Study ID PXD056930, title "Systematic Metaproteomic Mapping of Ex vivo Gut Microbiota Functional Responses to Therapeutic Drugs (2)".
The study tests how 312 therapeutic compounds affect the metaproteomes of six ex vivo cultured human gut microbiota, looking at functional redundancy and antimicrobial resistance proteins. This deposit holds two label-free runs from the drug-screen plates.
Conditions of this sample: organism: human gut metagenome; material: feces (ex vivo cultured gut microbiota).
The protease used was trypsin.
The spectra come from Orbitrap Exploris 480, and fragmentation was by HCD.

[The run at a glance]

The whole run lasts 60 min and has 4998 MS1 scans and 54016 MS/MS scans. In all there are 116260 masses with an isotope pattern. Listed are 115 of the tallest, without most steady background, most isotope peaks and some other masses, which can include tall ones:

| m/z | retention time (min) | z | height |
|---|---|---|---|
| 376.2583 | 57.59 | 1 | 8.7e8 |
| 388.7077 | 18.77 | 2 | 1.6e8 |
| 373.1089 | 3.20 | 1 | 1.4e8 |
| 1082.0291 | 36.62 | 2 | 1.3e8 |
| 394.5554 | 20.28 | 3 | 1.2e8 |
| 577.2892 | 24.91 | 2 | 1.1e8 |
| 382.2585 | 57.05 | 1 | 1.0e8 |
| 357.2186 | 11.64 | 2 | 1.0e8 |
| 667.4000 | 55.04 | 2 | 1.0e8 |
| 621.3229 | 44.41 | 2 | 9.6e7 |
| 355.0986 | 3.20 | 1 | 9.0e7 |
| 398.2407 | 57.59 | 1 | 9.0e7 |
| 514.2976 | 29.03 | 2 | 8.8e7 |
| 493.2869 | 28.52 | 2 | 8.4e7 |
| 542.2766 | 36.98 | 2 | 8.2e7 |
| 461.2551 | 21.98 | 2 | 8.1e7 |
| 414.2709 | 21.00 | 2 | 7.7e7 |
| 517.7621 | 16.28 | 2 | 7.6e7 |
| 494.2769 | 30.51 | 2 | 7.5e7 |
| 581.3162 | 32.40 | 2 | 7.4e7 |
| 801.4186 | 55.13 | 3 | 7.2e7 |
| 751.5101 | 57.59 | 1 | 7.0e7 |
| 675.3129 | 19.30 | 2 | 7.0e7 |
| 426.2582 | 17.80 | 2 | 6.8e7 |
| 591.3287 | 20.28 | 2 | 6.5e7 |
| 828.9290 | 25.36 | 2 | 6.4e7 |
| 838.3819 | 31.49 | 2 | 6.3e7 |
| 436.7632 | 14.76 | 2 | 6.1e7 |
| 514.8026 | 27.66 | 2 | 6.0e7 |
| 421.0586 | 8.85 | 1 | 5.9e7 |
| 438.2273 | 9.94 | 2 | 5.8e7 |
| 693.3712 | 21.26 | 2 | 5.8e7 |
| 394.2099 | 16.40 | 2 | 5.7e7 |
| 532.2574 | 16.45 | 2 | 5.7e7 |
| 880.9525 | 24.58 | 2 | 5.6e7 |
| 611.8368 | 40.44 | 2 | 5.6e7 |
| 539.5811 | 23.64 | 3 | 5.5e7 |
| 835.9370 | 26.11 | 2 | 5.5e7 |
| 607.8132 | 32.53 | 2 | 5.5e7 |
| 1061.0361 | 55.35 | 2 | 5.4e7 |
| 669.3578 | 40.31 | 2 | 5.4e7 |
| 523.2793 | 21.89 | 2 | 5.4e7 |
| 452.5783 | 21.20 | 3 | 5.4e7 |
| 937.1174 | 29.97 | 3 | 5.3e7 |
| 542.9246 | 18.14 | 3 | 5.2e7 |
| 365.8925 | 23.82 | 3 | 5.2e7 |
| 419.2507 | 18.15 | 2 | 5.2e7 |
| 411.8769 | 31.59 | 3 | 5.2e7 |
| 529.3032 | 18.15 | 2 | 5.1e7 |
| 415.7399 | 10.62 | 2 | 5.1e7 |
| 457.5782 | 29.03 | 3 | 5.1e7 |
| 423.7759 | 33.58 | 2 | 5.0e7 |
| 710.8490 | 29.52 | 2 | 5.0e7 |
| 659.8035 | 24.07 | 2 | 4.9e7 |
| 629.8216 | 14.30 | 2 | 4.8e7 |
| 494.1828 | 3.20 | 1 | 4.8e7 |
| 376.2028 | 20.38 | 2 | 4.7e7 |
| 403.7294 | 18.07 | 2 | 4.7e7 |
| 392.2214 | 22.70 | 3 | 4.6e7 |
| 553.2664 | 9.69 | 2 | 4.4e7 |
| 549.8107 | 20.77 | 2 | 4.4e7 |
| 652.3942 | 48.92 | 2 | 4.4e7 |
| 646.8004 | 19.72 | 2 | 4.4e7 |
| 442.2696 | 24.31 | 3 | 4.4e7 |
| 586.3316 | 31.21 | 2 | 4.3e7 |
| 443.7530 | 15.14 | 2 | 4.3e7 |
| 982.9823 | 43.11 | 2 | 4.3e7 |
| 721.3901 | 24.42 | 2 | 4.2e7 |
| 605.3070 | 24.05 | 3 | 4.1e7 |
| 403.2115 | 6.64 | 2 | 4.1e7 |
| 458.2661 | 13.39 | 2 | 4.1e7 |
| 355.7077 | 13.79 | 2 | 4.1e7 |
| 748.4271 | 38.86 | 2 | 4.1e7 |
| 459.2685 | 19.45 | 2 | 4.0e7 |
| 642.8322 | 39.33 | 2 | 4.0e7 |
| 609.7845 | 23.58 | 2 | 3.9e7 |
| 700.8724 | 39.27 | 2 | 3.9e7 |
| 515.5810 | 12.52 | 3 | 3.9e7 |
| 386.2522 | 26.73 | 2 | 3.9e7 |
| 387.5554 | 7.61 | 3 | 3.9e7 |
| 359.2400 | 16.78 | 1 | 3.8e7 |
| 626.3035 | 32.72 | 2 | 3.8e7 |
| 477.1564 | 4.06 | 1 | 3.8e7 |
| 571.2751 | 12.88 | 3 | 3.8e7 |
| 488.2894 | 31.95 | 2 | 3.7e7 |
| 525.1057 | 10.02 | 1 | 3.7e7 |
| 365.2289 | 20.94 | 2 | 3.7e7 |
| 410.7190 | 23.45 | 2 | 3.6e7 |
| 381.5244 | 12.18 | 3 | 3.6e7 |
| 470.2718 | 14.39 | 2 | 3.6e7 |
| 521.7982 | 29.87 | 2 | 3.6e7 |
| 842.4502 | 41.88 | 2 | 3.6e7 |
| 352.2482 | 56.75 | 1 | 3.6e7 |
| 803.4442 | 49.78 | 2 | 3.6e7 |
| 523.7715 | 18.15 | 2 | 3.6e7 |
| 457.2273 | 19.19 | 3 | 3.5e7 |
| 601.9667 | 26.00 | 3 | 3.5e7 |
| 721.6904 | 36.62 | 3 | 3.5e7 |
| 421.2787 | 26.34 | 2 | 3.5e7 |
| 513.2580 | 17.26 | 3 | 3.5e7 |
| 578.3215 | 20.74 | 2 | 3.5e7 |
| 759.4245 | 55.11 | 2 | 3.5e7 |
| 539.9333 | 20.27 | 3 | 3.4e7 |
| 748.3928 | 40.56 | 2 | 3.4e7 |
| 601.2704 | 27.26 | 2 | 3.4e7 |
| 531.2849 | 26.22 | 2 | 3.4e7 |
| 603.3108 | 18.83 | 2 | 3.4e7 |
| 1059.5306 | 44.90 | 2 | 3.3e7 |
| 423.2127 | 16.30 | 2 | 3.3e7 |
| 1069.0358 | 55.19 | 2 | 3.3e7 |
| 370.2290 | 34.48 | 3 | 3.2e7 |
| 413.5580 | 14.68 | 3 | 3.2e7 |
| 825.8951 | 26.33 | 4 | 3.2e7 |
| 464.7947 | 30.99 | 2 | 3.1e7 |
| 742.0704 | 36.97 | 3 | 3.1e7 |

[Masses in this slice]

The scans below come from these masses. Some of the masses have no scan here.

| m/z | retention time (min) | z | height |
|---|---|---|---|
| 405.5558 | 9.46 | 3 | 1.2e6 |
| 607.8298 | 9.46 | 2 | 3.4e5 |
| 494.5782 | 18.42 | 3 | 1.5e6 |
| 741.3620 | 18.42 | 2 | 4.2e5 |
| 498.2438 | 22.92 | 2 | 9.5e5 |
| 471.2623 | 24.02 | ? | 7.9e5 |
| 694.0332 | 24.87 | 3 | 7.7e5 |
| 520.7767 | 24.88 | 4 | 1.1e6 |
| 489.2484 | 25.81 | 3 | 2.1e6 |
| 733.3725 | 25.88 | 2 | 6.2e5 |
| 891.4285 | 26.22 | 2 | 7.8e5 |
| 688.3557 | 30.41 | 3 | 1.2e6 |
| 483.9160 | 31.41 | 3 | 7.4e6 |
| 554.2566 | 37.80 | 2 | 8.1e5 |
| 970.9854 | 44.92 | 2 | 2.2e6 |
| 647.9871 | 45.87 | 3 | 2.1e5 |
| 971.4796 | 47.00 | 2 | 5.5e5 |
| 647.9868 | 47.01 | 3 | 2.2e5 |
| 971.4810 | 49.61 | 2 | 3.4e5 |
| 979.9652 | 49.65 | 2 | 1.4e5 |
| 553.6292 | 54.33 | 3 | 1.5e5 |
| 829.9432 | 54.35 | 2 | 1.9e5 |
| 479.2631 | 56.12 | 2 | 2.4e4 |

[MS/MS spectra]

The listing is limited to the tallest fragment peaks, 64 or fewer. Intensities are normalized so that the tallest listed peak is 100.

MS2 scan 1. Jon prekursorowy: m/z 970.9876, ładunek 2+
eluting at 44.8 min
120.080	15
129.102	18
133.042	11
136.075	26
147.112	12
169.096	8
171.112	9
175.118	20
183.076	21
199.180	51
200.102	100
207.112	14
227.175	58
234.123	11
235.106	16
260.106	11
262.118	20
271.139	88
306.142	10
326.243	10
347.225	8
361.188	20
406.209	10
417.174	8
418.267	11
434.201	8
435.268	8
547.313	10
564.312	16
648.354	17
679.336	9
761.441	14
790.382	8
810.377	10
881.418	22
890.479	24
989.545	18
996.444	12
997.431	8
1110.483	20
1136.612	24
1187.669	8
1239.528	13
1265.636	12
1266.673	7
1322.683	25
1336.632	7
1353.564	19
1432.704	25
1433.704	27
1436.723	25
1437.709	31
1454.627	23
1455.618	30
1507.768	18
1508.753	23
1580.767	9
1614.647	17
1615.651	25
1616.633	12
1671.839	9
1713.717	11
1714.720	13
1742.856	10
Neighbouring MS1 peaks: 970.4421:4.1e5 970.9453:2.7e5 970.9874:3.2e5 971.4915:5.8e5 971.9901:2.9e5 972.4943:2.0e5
Candidates:
1. AQAYANGEFVELTEASLK | 0.99
Explained peaks:
- 147.11: y1
- 347.23: y3
- 418.27: y4
- 547.31: y5
- 648.35: y6
- 761.44: y7
- 890.48: y8
- 989.55: y9
- 1136.61: y10
- 1322.68: y12
- 1436.72: y13
- 1507.77: y14
- 200.10: b2
- 271.14: b3
- 434.20: b4
- 129.10: y1-H2O
- 183.08: b2-NH3
- 417.17: b4-NH3
- 406.21: a4
- 306.14: int AYA
- 120.08: imm F
- 136.08: imm Y
Probable second peptide in the scan: LIVC(cam)TNENDAMDEFLR [z=2] - y1 175.12, b2 227.18, b3 326.24, y3 435.27, y4 564.31, y5 679.34, y6 810.38, y7 881.42, y8 996.44, y9 1110.48, y10 1239.53, y11 1353.56, y13 1614.65, y14 1713.72

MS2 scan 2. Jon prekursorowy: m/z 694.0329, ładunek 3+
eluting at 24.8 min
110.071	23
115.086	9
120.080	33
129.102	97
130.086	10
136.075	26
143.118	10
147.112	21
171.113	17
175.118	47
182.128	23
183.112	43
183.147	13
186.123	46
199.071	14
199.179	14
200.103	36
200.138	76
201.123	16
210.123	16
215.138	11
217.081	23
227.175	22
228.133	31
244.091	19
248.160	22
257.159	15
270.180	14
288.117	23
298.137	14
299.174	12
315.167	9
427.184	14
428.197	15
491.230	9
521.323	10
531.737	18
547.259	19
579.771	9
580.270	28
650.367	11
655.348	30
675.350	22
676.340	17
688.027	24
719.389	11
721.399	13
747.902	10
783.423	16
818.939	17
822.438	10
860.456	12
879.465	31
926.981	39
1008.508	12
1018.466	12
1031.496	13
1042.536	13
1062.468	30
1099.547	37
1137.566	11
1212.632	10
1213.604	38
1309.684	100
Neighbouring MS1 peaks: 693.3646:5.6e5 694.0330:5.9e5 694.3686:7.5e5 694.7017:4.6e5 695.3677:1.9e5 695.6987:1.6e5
Candidates:
1. QVSEAAGKPLGYGTAEFAKR | 0.99
Explained peaks:
- 175.12: y1
- 521.32: y4
- 650.37: y5
- 721.40: y6
- 822.44: y7
- 879.47: y8
- 1042.54: y9
- 1099.55: y10
- 1212.63: y11
- 1309.68: y12
- 655.35: y12^2
- 719.39: y13^2
- 747.90: y14^2
- 783.42: y15^2
- 818.94: y16^2
- 926.98: y18^2
- 228.13: b2
- 315.17: b3
- 210.12: b2-H2O
- 298.14: b3-NH3
- 427.18: b4-NH3
- 200.14: a2
- 688.03: parent-H2O^3
- 143.12: int LG-CO
- 171.11: int LG
- 186.12: int GK
- 199.07: int SE-H2O
- 200.10: int AAG
- 217.08: int SE
- 257.16: int AGK
- 288.12: int SEA
- 120.08: imm F
- 136.08: imm Y

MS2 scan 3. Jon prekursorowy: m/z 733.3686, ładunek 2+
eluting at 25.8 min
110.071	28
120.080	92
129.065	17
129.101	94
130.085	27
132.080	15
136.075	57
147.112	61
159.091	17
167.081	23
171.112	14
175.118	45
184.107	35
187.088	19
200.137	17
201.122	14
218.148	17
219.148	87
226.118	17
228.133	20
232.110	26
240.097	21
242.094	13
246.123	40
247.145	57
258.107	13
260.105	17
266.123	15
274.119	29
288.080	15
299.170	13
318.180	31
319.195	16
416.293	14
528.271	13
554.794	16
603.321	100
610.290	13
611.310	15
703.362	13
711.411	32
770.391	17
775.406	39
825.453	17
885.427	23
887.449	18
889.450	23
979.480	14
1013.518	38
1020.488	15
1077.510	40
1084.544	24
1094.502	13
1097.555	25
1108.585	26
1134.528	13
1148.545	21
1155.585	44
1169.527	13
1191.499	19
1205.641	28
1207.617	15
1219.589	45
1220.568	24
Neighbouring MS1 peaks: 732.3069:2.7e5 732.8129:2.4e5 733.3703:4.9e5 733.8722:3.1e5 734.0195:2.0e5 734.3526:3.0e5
Candidates:
1. FVAAGMNPM(ox)DLKR | 0.99
Explained peaks:
- 175.12: y1
- 416.29: y3
- 775.41: y6
- 889.45: y7
- 1020.49: y8
- 1077.51: y9
- 1148.55: y10
- 1219.59: y11
- 610.29: y11^2
- 247.15: b2
- 318.18: b3
- 711.41: y6-CH4SO
- 825.45: y7-CH4SO
- 1013.52: y9-CH4SO
- 1084.54: y10-CH4SO
- 1155.59: y11-CH4SO
- 219.15: a2
- 260.11: int AGM
- 299.17: int VAAG
- 120.08: imm F

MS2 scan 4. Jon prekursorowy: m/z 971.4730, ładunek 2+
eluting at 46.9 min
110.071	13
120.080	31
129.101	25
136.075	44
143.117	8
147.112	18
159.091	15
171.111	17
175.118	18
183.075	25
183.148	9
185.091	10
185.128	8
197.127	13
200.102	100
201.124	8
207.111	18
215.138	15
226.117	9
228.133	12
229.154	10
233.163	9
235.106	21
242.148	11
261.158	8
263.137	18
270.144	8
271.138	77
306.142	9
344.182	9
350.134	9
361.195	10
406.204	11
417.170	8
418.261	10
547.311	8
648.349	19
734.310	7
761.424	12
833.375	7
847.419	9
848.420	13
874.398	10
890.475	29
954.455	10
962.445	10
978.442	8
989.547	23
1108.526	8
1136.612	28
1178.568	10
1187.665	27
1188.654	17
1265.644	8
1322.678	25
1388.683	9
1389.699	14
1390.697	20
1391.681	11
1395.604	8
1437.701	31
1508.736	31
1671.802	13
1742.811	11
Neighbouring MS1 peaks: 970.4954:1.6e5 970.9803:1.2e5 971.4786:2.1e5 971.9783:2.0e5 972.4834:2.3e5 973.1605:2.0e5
Relative to scan 1, the neutral mass is about 0.97 Da heavier. Shared peaks include scan 1's y4, y5, y6, y7, y8, y9, y10 and y12. Moved by the same mass: that scan's y13 to 1437.70, y14 to 1508.74.
Candidates:
1. AQAYAN(deam)GEFVELTEASLK | 0.99
Explained peaks:
- 147.11: y1
- 418.26: y4
- 547.31: y5
- 648.35: y6
- 761.42: y7
- 890.48: y8
- 989.55: y9
- 1136.61: y10
- 1265.64: y11
- 1322.68: y12
- 1437.70: y13
- 1508.74: y14
- 1671.80: y15
- 1742.81: y16
- 200.10: b2
- 271.14: b3
- 129.10: y1-H2O
- 183.08: b2-NH3
- 417.17: b4-NH3
- 197.13: int LT-H2O
- 201.12: int SL
- 207.11: int AY-CO
- 215.14: int LT
- 235.11: int AY
- 306.14: int AYA
- 344.18: int ELT
- 350.13: int YAN(deam)
- 120.08: imm F
- 136.08: imm Y

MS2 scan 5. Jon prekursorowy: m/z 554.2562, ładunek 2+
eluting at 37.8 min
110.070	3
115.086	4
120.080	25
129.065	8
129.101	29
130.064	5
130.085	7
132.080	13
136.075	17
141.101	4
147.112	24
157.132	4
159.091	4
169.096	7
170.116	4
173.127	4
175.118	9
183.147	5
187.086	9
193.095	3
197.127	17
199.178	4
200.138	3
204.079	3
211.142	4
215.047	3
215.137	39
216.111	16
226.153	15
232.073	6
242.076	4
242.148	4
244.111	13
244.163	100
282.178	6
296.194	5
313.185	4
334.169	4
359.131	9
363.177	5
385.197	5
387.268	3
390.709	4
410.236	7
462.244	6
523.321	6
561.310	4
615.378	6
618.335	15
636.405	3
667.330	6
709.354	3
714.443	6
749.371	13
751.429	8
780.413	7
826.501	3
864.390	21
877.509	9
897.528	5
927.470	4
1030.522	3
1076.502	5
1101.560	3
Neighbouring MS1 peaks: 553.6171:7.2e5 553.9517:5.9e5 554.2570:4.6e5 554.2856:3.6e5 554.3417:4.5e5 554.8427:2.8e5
Candidates:
1. GWDMGVVGMR | 0.99
Explained peaks:
- 175.12: y1
- 363.18: y3
- 462.24: y4
- 561.31: y5
- 618.34: y6
- 749.37: y7
- 864.39: y8
- 359.13: b3
- 216.11: a2
- 159.09: imm W
Probable second peptide in the scan: IPALQIIDPK [z=2] - y1 147.11, b2 211.14, y2 244.16, b3 282.18, b5 523.32, b6 636.41, y8 897.53

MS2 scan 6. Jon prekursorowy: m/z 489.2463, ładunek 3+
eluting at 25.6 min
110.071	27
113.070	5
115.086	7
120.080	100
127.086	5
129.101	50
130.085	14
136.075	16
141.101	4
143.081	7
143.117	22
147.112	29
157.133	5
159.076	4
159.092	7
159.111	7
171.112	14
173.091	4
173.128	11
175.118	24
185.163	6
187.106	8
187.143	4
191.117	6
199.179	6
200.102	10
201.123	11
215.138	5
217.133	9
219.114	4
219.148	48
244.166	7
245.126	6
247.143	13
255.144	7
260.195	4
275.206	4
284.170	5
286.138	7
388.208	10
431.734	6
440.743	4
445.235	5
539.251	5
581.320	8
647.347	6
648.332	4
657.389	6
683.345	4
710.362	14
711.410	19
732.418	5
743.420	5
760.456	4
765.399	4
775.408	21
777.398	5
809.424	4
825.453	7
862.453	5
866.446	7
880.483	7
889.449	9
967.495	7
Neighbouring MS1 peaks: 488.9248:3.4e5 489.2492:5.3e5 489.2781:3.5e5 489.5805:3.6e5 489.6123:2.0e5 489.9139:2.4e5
Same neutral mass as scan 3, at another charge and at about the same time. The peaks in common include scan 3's b2, y1, y6 and y7.
Candidates:
1. FVAAGMNPM(ox)DLKR | 0.90
Explained peaks:
- 175.12: y1
- 775.41: y6
- 388.21: y6^2
- 889.45: y7
- 247.14: b2
- 711.41: y6-CH4SO
- 825.45: y7-CH4SO
- 219.15: a2
- 200.10: int AAG
- 120.08: imm F
Probable second peptide in the scan: KATVVTGVEMFRK [z=3] - y1 147.11, y4 581.32, b7 657.39, y5 710.36, y6 809.42, y7 866.45, y8 967.50

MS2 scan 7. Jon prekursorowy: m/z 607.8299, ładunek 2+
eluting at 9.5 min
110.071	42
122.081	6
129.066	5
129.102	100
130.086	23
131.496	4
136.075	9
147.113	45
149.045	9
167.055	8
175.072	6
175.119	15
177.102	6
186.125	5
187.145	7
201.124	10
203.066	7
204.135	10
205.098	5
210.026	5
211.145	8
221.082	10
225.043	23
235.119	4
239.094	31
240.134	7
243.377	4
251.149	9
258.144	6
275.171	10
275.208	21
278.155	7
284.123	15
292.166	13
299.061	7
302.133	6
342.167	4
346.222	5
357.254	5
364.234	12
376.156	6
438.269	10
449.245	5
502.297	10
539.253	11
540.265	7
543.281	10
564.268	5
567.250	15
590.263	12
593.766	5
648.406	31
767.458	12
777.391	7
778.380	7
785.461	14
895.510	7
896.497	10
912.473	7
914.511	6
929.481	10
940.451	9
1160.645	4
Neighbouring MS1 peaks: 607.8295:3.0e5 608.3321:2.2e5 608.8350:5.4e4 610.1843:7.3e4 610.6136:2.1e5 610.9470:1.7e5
Candidates:
1. DSVQHPLYKK | 0.99
Explained peaks:
- 147.11: y1
- 275.21: y2
- 438.27: y3
- 648.41: y5
- 785.46: y6
- 203.07: b2
- 302.13: b3
- 567.25: b5
- 777.39: b7
- 940.45: b8
- 129.10: y1-H2O
- 130.09: y1-NH3
- 896.50: y7-NH3
- 284.12: b3-H2O
- 175.07: a2
- 539.25: a5
- 110.07: imm H
- 136.08: imm Y

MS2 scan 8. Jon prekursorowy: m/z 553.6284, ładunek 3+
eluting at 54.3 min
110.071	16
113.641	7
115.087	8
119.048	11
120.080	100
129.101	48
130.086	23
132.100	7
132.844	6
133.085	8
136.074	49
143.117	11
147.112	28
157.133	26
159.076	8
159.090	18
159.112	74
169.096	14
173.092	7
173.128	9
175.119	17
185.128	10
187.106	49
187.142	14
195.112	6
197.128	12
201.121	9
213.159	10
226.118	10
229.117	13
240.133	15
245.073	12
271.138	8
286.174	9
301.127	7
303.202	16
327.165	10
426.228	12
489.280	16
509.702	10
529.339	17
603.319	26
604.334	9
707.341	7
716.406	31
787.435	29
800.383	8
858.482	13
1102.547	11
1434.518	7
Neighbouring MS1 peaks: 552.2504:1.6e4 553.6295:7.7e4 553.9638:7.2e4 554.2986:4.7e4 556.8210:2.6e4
Candidates:
1. SVVSAIDEAALNWGVK | 0.99
Explained peaks:
- 147.11: y1
- 303.20: y3
- 489.28: y4
- 603.32: y5
- 716.41: y6
- 787.44: y7
- 858.48: y8
- 1102.55: y10
- 187.11: b2
- 286.17: b3
- 129.10: y1-H2O
- 130.09: y1-NH3
- 169.10: b2-H2O
- 426.23: b5-H2O
- 159.11: a2
- 157.13: int AI-CO
- 159.08: int SA
- 185.13: int AI
- 201.12: int ID-CO
- 229.12: int ID
- 245.07: int DE
- 301.13: int NW
- 159.09: imm W

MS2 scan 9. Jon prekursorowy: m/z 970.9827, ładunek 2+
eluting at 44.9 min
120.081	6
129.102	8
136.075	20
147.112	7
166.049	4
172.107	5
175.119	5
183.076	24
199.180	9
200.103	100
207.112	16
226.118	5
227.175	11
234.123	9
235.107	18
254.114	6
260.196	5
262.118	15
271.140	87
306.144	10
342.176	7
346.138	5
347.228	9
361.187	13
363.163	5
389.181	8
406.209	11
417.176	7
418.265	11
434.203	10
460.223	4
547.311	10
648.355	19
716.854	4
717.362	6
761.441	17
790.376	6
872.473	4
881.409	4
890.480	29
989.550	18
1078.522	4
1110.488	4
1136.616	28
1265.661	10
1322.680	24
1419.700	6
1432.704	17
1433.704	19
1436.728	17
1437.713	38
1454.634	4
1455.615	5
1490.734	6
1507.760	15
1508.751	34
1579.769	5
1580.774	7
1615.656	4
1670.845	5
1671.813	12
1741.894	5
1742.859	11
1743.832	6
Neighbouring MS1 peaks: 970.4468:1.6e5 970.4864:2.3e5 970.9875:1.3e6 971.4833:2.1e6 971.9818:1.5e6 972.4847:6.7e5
Same precursor as scan 1 and at about the same time. Recurring here: scan 1's y6, y7, y8, y9, y10, y12, y13 and y14.
Candidates:
1. AQAYANGEFVELTEASLK | 0.99
Explained peaks:
- 147.11: y1
- 260.20: y2
- 347.23: y3
- 418.27: y4
- 547.31: y5
- 648.36: y6
- 761.44: y7
- 890.48: y8
- 989.55: y9
- 1136.62: y10
- 1265.66: y11
- 1322.68: y12
- 1436.73: y13
- 1507.76: y14
- 200.10: b2
- 271.14: b3
- 434.20: b4
- 129.10: y1-H2O
- 872.47: y8-H2O
- 1419.70: y13-NH3
- 1490.73: y14-NH3
- 183.08: b2-NH3
- 254.11: b3-NH3
- 417.18: b4-NH3
- 172.11: a2
- 406.21: a4
- 207.11: int AY-CO
- 235.11: int AY
- 306.14: int AYA
- 363.16: int QAY
- 120.08: imm F
- 136.08: imm Y

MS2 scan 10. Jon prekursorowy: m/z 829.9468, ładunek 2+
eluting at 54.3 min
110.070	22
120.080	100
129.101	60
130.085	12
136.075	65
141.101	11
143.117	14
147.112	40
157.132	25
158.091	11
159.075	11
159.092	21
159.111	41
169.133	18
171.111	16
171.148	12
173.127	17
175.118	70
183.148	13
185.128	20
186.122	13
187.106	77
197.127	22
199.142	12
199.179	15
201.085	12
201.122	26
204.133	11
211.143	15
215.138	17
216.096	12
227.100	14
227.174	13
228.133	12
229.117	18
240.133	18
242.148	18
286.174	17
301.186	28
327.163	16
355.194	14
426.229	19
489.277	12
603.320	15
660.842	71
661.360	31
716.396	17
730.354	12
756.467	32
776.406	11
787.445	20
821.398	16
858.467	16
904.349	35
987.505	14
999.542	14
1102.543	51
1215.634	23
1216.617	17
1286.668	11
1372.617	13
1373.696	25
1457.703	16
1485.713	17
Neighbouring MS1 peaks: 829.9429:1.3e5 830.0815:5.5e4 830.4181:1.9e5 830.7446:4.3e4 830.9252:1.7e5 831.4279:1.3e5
The same neutral mass as scan 8, at another charge and at about the same time. The peaks in common include scan 8's b2, b3, y1, y4, y5, y6, y7 and y10.
Candidates:
1. SVVSAIDEAALNWGVK | 0.90
Explained peaks:
- 147.11: y1
- 489.28: y4
- 603.32: y5
- 716.40: y6
- 787.45: y7
- 1102.54: y10
- 1215.63: y11
- 1286.67: y12
- 1373.70: y13
- 187.11: b2
- 286.17: b3
- 129.10: y1-H2O
- 130.09: y1-NH3
- 355.19: b4-H2O
- 426.23: b5-H2O
- 159.11: a2
- 159.09: imm W

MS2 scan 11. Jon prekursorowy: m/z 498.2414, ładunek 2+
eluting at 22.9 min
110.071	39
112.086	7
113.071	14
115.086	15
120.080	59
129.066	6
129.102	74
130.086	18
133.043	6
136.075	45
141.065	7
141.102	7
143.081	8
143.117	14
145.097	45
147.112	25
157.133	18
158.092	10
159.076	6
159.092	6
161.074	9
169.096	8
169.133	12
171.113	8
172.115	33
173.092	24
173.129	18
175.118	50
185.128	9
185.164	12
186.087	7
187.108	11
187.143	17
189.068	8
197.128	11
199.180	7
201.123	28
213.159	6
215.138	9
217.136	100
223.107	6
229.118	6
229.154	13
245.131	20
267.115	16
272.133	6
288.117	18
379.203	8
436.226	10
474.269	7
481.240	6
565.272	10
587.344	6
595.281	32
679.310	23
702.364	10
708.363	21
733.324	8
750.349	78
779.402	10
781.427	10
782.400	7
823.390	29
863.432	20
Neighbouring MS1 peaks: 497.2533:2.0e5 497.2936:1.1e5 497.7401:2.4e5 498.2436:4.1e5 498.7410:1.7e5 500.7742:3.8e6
Candidates:
1. MLANEFNR at M+1 | 0.99
Explained peaks:
- 175.12: y1
- 436.23: y3
- 565.27: y4
- 679.31: y5
- 750.35: y6
- 863.43: y7
- 245.13: b2
- 158.09: y1-NH3
- 272.13: y2-NH3
- 733.32: y6-NH3
- 217.14: a2
- 112.09: imm R-NH3
- 120.08: imm F

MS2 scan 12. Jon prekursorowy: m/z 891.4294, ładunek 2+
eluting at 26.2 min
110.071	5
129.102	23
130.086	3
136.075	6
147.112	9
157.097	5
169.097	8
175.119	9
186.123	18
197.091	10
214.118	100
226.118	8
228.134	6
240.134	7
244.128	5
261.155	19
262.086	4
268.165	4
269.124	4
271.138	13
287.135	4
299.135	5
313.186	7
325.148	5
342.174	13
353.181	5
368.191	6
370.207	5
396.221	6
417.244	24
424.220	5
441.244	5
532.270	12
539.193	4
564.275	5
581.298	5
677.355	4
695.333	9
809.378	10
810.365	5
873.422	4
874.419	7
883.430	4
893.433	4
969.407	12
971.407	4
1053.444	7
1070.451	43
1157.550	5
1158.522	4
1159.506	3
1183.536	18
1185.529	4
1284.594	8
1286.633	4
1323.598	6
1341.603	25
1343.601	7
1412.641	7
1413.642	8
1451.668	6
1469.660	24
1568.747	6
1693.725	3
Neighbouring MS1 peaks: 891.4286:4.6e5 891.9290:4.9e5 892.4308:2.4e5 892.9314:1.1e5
Candidates:
1. VNVGAGTITC(cam)NYDGVNK | 0.99
Explained peaks:
- 147.11: y1
- 261.16: y2
- 417.24: y4
- 532.27: y5
- 695.33: y6
- 809.38: y7
- 969.41: y8
- 1070.45: y9
- 1183.54: y10
- 1284.59: y11
- 1341.60: y12
- 1412.64: y13
- 1469.66: y14
- 214.12: b2
- 313.19: b3
- 370.21: b4
- 441.24: b5
- 129.10: y1-H2O
- 130.09: y1-NH3
- 244.13: y2-NH3
- 1323.60: y12-H2O
- 197.09: b2-NH3
- 353.18: b4-NH3
- 424.22: b5-NH3
- 581.30: b7-H2O
- 186.12: a2
- 157.10: int VG
- 228.13: int VGA
- 262.09: int TC(cam)
- 271.14: int NVG
- 287.14: int GAGT
- 342.17: int NVGA
- 539.19: int TC(cam)NY
- 136.08: imm Y
- 1413.64: y13+i

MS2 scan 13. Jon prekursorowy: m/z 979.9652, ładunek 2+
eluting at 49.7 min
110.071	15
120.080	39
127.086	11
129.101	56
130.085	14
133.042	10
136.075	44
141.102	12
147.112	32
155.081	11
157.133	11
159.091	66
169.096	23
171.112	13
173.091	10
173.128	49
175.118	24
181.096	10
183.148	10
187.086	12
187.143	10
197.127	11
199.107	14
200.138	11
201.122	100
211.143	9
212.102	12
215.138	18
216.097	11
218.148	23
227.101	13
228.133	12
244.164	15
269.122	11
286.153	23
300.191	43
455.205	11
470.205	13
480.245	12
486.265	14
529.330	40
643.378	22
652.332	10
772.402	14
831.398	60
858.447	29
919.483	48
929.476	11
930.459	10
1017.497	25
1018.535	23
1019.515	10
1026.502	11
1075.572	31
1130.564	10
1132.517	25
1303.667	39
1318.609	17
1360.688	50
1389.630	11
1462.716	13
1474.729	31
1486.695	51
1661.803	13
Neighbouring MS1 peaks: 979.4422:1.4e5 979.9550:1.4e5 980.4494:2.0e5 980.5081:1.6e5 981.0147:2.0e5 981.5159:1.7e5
Candidates:
1. AWGGTPAWDSVPEELGMR | 0.90
Explained peaks:
- 175.12: y1
- 831.40: y7
- 930.46: y8
- 1017.50: y9
- 1132.52: y10
- 1318.61: y11
- 1389.63: y12
- 1486.70: y13
- 455.21: b5-H2O
- 216.10: int GGT
- 159.09: imm W

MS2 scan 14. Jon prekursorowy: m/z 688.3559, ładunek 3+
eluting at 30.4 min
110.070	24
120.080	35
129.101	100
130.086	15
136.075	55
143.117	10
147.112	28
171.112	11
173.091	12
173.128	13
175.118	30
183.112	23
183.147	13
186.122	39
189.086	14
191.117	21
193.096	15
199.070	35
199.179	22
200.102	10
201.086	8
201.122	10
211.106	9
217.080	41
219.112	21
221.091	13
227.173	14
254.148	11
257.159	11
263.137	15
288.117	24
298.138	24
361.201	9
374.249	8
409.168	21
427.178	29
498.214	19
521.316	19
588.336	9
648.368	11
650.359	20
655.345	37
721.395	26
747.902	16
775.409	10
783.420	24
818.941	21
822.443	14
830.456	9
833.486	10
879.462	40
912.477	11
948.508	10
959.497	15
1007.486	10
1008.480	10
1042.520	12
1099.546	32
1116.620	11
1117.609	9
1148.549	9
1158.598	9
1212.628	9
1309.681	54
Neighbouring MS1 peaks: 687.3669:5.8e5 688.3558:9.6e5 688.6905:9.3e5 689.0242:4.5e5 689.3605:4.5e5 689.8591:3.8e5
Relative to scan 2, this peptide measures about 17.03 Da lighter. Recurring here: scan 2's y9, y10, y11, y12, y12^2, y14^2, y15^2 and y16^2. Moved by the same mass: that scan's b2 to 211.11, b3 to 298.14.
Candidates:
1. (pyro)-QVSEAAGKPLGYGTAEFAKR | 0.99
Explained peaks:
- 175.12: y1
- 374.25: y3
- 521.32: y4
- 650.36: y5
- 721.40: y6
- 361.20: y6^2
- 822.44: y7
- 879.46: y8
- 1042.52: y9
- 1099.55: y10
- 1212.63: y11
- 1309.68: y12
- 655.35: y12^2
- 747.90: y14^2
- 783.42: y15^2
- 818.94: y16^2
- 211.11: b2
- 298.14: b3
- 427.18: b4
- 498.21: b5
- 193.10: b2-H2O
- 409.17: b4-H2O
- 183.11: a2
- 143.12: int LG-CO
- 171.11: int LG
- 173.09: int TA
- 186.12: int GK
- 189.09: int SE-CO
- 191.12: int FA-CO
- 199.07: int SE-H2O
- 200.10: int AAG
- 201.09: int EA
- 217.08: int SE
- 219.11: int FA
- 221.09: int GY
- 257.16: int AGK
- 288.12: int SEA
- 120.08: imm F
- 136.08: imm Y

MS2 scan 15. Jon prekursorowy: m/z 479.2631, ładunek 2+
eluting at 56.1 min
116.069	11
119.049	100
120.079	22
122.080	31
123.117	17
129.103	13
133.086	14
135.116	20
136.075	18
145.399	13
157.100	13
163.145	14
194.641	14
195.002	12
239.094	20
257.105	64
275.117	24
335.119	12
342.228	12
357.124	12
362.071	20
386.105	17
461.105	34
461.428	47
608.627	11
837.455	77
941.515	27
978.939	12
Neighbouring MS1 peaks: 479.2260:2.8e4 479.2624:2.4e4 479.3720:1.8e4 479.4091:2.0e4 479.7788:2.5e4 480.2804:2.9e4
Candidates: unidentified

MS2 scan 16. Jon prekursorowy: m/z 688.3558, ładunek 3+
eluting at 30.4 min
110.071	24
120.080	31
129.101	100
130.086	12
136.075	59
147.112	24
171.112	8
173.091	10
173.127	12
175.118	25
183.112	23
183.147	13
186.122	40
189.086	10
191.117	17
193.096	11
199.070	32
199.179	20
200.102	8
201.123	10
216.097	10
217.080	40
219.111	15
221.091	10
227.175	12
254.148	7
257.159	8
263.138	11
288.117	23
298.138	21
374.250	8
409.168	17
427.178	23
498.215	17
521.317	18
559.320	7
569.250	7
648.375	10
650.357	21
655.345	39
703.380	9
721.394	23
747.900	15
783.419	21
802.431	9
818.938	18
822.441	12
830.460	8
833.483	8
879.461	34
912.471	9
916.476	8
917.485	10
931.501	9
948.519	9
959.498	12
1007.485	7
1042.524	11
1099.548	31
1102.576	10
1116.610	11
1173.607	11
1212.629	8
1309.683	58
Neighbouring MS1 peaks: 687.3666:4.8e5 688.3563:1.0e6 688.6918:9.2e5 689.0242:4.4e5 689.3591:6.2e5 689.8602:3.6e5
The same precursor as scan 14 and at about the same time. Shared peaks include that scan's y9, y10, y11, y12, y12^2, y14^2, y15^2 and y16^2.
Candidates:
1. (pyro)-QVSEAAGKPLGYGTAEFAKR | 0.99
Explained peaks:
- 175.12: y1
- 374.25: y3
- 521.32: y4
- 650.36: y5
- 721.39: y6
- 822.44: y7
- 879.46: y8
- 1042.52: y9
- 1099.55: y10
- 1212.63: y11
- 1309.68: y12
- 655.35: y12^2
- 747.90: y14^2
- 783.42: y15^2
- 818.94: y16^2
- 298.14: b3
- 427.18: b4
- 498.22: b5
- 569.25: b6
- 703.38: y6-H2O
- 193.10: b2-H2O
- 409.17: b4-H2O
- 183.11: a2
- 171.11: int LG
- 173.09: int TA
- 186.12: int GK
- 189.09: int SE-CO
- 191.12: int FA-CO
- 199.07: int SE-H2O
- 200.10: int AAG
- 217.08: int SE
- 219.11: int FA
- 221.09: int GY
- 257.16: int AGK
- 288.12: int SEA
- 120.08: imm F
- 136.08: imm Y

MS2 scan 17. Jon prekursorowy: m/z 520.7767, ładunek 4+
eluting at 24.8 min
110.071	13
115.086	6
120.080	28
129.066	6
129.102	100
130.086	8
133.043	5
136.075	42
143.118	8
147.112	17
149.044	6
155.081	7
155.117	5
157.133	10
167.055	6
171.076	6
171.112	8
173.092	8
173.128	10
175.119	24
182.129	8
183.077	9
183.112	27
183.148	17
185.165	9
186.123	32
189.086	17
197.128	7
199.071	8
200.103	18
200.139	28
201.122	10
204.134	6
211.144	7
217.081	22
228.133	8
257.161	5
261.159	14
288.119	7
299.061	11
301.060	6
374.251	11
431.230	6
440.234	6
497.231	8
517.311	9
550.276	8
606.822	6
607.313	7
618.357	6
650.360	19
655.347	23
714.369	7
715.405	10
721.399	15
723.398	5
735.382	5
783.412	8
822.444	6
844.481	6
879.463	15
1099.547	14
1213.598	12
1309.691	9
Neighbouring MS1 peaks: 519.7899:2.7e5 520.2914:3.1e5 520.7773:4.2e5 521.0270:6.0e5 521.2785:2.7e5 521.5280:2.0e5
The same neutral mass as scan 2, in a different charge state and at about the same time. Shared peaks include scan 2's y5, y6, y7, y8, y10, y12, y12^2 and y15^2.
Candidates:
1. QVSEAAGKPLGYGTAEFAKR | 0.99
Explained peaks:
- 175.12: y1
- 374.25: y3
- 261.16: y4^2
- 650.36: y5
- 721.40: y6
- 822.44: y7
- 879.46: y8
- 440.23: y8^2
- 1099.55: y10
- 550.28: y10^2
- 606.82: y11^2
- 1309.69: y12
- 655.35: y12^2
- 783.41: y15^2
- 228.13: b2
- 431.23: y8-H2O^2
- 497.23: b5-H2O
- 200.14: a2
- 200.10: int AAG
- 257.16: int AGK
- 288.12: int SEA
- 120.08: imm F
- 136.08: imm Y

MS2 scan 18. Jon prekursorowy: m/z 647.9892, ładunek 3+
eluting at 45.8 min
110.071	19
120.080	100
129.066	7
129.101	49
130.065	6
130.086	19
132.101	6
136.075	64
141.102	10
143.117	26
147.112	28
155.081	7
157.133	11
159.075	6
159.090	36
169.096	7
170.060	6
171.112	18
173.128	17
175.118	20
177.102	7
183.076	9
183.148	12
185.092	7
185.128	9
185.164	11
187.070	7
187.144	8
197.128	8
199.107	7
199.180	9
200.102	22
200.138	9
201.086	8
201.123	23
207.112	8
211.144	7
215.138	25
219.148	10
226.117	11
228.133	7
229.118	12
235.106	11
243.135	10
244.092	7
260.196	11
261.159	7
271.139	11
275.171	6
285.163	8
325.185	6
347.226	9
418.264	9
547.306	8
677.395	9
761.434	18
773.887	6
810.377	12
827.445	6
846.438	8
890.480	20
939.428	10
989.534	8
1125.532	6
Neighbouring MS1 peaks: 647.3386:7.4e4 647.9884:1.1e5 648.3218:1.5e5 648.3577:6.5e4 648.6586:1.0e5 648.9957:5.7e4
The same neutral mass as scan 4, in a different charge state. The peaks in common include scan 4's b2, b3, y1, y4, y5, y7 and y8.
Candidates:
1. AQAYAN(deam)GEFVELTEASLK | 0.70
2. AQAYANGEFVELTEASLK at M+1 | 0.20
The extra dalton could be deamidation or an isotope peak.
Explained peaks (best match):
- 147.11: y1
- 260.20: y2
- 347.23: y3
- 418.26: y4
- 547.31: y5
- 761.43: y7
- 890.48: y8
- 200.10: b2
- 271.14: b3
- 129.10: y1-H2O
- 130.09: y1-NH3
- 201.12: y4-NH3^2
- 183.08: b2-NH3
- 244.09: int AN(deam)G
- 120.08: imm F
- 136.08: imm Y

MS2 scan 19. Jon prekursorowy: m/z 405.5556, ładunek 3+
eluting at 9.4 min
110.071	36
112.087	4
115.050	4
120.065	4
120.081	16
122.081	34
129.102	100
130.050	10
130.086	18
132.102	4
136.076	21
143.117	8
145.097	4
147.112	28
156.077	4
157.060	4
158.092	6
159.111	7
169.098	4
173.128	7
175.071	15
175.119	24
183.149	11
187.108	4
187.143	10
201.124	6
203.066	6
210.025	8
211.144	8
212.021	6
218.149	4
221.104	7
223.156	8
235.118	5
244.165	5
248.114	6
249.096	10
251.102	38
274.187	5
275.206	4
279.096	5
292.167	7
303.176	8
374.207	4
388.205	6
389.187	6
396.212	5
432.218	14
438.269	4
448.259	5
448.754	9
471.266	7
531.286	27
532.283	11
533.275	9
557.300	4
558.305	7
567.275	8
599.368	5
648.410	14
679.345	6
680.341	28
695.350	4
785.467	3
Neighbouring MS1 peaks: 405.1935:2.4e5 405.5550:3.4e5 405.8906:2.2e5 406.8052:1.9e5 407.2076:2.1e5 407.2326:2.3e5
Same neutral mass as scan 7, in a different charge state and at about the same time. The peaks in common include scan 7's b2, y1, y2, y3, y5 and y6.
Candidates:
1. DSVQHPLYKK | 0.99
Explained peaks:
- 147.11: y1
- 275.21: y2
- 438.27: y3
- 648.41: y5
- 785.47: y6
- 203.07: b2
- 129.10: y1-H2O
- 130.09: y1-NH3
- 448.75: y7-NH3^2
- 175.07: a2
- 374.21: int PLY
- 110.07: imm H
- 136.08: imm Y

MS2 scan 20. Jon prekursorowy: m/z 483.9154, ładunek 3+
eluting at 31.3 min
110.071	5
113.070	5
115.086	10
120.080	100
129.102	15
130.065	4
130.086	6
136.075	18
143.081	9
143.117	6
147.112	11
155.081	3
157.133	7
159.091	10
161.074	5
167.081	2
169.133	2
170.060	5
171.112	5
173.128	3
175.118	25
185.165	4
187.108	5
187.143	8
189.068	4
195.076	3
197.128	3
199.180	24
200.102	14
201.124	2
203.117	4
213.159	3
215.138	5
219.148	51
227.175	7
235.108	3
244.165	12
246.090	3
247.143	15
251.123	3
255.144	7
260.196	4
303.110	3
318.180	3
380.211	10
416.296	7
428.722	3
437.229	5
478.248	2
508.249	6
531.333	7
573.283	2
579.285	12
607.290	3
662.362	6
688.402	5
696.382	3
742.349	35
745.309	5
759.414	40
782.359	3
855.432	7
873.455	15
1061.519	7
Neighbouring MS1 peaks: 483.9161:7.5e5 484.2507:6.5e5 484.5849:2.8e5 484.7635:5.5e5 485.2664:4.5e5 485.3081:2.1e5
Relative to scan 6, the neutral mass is about 15.99 Da lighter. The peaks in common include that scan's b2 and y1. Shifted by that mass, divided by the ion's charge: that scan's y6 to 759.41, y6^2 to 380.21, y7 to 873.46.
Candidates:
1. FVAAGMNPMDLKR | 0.99
Explained peaks:
- 175.12: y1
- 416.30: y3
- 662.36: y5
- 759.41: y6
- 380.21: y6^2
- 873.46: y7
- 437.23: y7^2
- 1061.52: y9
- 247.14: b2
- 318.18: b3
- 428.72: y7-NH3^2
- 219.15: a2
- 115.09: int AA-CO
- 143.08: int AA
- 143.12: int VA-CO
- 161.07: int GM-CO
- 171.11: int VA
- 189.07: int GM
- 200.10: int AAG
- 246.09: int MN
- 303.11: int GMN
- 120.08: imm F

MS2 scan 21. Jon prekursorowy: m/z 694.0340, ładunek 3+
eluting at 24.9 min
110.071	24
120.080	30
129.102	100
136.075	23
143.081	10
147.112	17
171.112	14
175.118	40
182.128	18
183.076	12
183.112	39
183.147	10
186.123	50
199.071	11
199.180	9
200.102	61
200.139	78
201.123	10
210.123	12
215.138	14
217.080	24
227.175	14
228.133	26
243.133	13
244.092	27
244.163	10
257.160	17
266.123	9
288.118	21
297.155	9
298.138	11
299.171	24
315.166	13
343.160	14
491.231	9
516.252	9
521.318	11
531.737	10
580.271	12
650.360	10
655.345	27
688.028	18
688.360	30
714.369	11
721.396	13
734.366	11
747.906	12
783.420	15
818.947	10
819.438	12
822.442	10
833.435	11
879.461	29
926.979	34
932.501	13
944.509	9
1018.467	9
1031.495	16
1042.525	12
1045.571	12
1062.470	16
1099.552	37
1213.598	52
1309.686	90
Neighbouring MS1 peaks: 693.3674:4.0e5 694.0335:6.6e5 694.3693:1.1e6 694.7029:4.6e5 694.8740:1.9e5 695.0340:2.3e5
The same neutral mass as scan 17, in a different charge state and at about the same time. Shared peaks include scan 17's y5, y6, y7, y8, y10, y12, y12^2 and y15^2.
Candidates:
1. QVSEAAGKPLGYGTAEFAKR | 0.99
Explained peaks:
- 175.12: y1
- 521.32: y4
- 650.36: y5
- 721.40: y6
- 822.44: y7
- 879.46: y8
- 1042.53: y9
- 1099.55: y10
- 1309.69: y12
- 655.35: y12^2
- 747.91: y14^2
- 783.42: y15^2
- 818.95: y16^2
- 926.98: y18^2
- 228.13: b2
- 315.17: b3
- 210.12: b2-H2O
- 297.16: b3-H2O
- 298.14: b3-NH3
- 200.14: a2
- 688.03: parent-H2O^3
- 688.36: parent-NH3^3
- 143.08: int AA
- 171.11: int LG
- 186.12: int GK
- 199.07: int SE-H2O
- 200.10: int AAG
- 217.08: int SE
- 257.16: int AGK
- 288.12: int SEA
- 120.08: imm F
- 136.08: imm Y

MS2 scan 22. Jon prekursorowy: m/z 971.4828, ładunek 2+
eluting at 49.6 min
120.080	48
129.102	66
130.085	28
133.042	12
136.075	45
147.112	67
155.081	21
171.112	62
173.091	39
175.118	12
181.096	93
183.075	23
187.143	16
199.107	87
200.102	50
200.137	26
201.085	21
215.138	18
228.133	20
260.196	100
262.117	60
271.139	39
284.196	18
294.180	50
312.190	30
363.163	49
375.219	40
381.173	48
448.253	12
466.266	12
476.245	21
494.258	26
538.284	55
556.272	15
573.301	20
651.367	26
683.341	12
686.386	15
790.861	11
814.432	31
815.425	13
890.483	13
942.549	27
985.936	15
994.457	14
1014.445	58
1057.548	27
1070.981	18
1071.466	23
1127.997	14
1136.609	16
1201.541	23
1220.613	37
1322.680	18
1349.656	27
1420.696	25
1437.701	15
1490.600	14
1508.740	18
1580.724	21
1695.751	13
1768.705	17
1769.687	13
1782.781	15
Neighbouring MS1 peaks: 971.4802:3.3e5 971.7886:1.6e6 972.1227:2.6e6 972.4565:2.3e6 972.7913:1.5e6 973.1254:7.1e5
The same precursor as scan 4, but 3 min later. Recurring here: that scan's b2, b3, y1, y8, y10, y12, y13 and y14.
Candidates:
1. AQAYAN(deam)GEFVELTEASLK | 0.90
Explained peaks:
- 147.11: y1
- 260.20: y2
- 890.48: y8
- 1136.61: y10
- 1322.68: y12
- 1437.70: y13
- 1508.74: y14
- 200.10: b2
- 271.14: b3
- 129.10: y1-H2O
- 130.09: y1-NH3
- 183.08: b2-NH3
- 363.16: int QAY
- 120.08: imm F
- 136.08: imm Y

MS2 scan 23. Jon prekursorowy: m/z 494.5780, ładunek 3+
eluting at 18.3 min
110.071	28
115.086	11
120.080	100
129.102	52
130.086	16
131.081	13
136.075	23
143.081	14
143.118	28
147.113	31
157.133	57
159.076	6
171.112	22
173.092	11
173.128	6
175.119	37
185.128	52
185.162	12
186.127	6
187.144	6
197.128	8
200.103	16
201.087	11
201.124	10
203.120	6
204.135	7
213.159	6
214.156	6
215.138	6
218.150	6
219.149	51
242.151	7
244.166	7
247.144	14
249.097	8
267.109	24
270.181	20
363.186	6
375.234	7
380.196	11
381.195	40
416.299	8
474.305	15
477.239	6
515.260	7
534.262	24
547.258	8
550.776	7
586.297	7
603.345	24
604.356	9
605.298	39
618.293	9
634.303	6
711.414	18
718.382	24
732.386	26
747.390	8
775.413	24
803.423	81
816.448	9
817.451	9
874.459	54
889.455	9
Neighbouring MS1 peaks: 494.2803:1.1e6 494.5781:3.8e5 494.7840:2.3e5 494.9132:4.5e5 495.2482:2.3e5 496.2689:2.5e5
Relative to scan 3, this peptide measures about 15.99 Da heavier. The peaks in common include scan 3's b2, y1, y3, y6 and y7. Shifted by that mass, divided by the ion's charge: that scan's y11^2 to 618.29.
Candidates:
1. FVAAGM(ox)NPM(ox)DLKR | 0.99
Explained peaks:
- 175.12: y1
- 416.30: y3
- 775.41: y6
- 889.46: y7
- 547.26: y9^2
- 618.29: y11^2
- 247.14: b2
- 711.41: y6-CH4SO
- 515.26: y9-CH4SO^2
- 586.30: y11-CH4SO^2
- 219.15: a2
- 200.10: int AAG
- 242.15: int VAA
- 120.08: imm F

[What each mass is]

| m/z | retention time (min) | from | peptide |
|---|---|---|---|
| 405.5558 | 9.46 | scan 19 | DSVQHPLYKK |
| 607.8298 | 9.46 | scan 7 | DSVQHPLYKK |
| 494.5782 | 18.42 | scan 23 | FVAAGM(ox)NPM(ox)DLKR |
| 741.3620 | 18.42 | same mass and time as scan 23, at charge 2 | FVAAGM(ox)NPM(ox)DLKR |
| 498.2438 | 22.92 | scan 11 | MLANEFNR at M+1 |
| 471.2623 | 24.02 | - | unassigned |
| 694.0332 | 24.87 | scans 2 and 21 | QVSEAAGKPLGYGTAEFAKR |
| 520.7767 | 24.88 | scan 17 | QVSEAAGKPLGYGTAEFAKR |
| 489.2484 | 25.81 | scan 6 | FVAAGMNPM(ox)DLKR |
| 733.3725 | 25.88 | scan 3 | FVAAGMNPM(ox)DLKR |
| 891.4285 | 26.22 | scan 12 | VNVGAGTITC(cam)NYDGVNK |
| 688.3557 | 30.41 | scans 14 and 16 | (pyro)-QVSEAAGKPLGYGTAEFAKR |
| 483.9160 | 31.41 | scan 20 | FVAAGMNPMDLKR |
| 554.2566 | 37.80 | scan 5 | GWDMGVVGMR |
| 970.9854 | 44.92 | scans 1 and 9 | AQAYANGEFVELTEASLK |
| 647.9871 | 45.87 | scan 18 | AQAYAN(deam)GEFVELTEASLK (uncertain) |
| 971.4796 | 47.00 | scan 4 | AQAYAN(deam)GEFVELTEASLK |
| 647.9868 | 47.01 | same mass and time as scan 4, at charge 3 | AQAYAN(deam)GEFVELTEASLK |
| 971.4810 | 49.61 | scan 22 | AQAYAN(deam)GEFVELTEASLK |
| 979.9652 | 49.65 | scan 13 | AWGGTPAWDSVPEELGMR |
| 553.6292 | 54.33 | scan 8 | SVVSAIDEAALNWGVK |
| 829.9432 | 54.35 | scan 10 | SVVSAIDEAALNWGVK |
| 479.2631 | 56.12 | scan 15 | unassigned |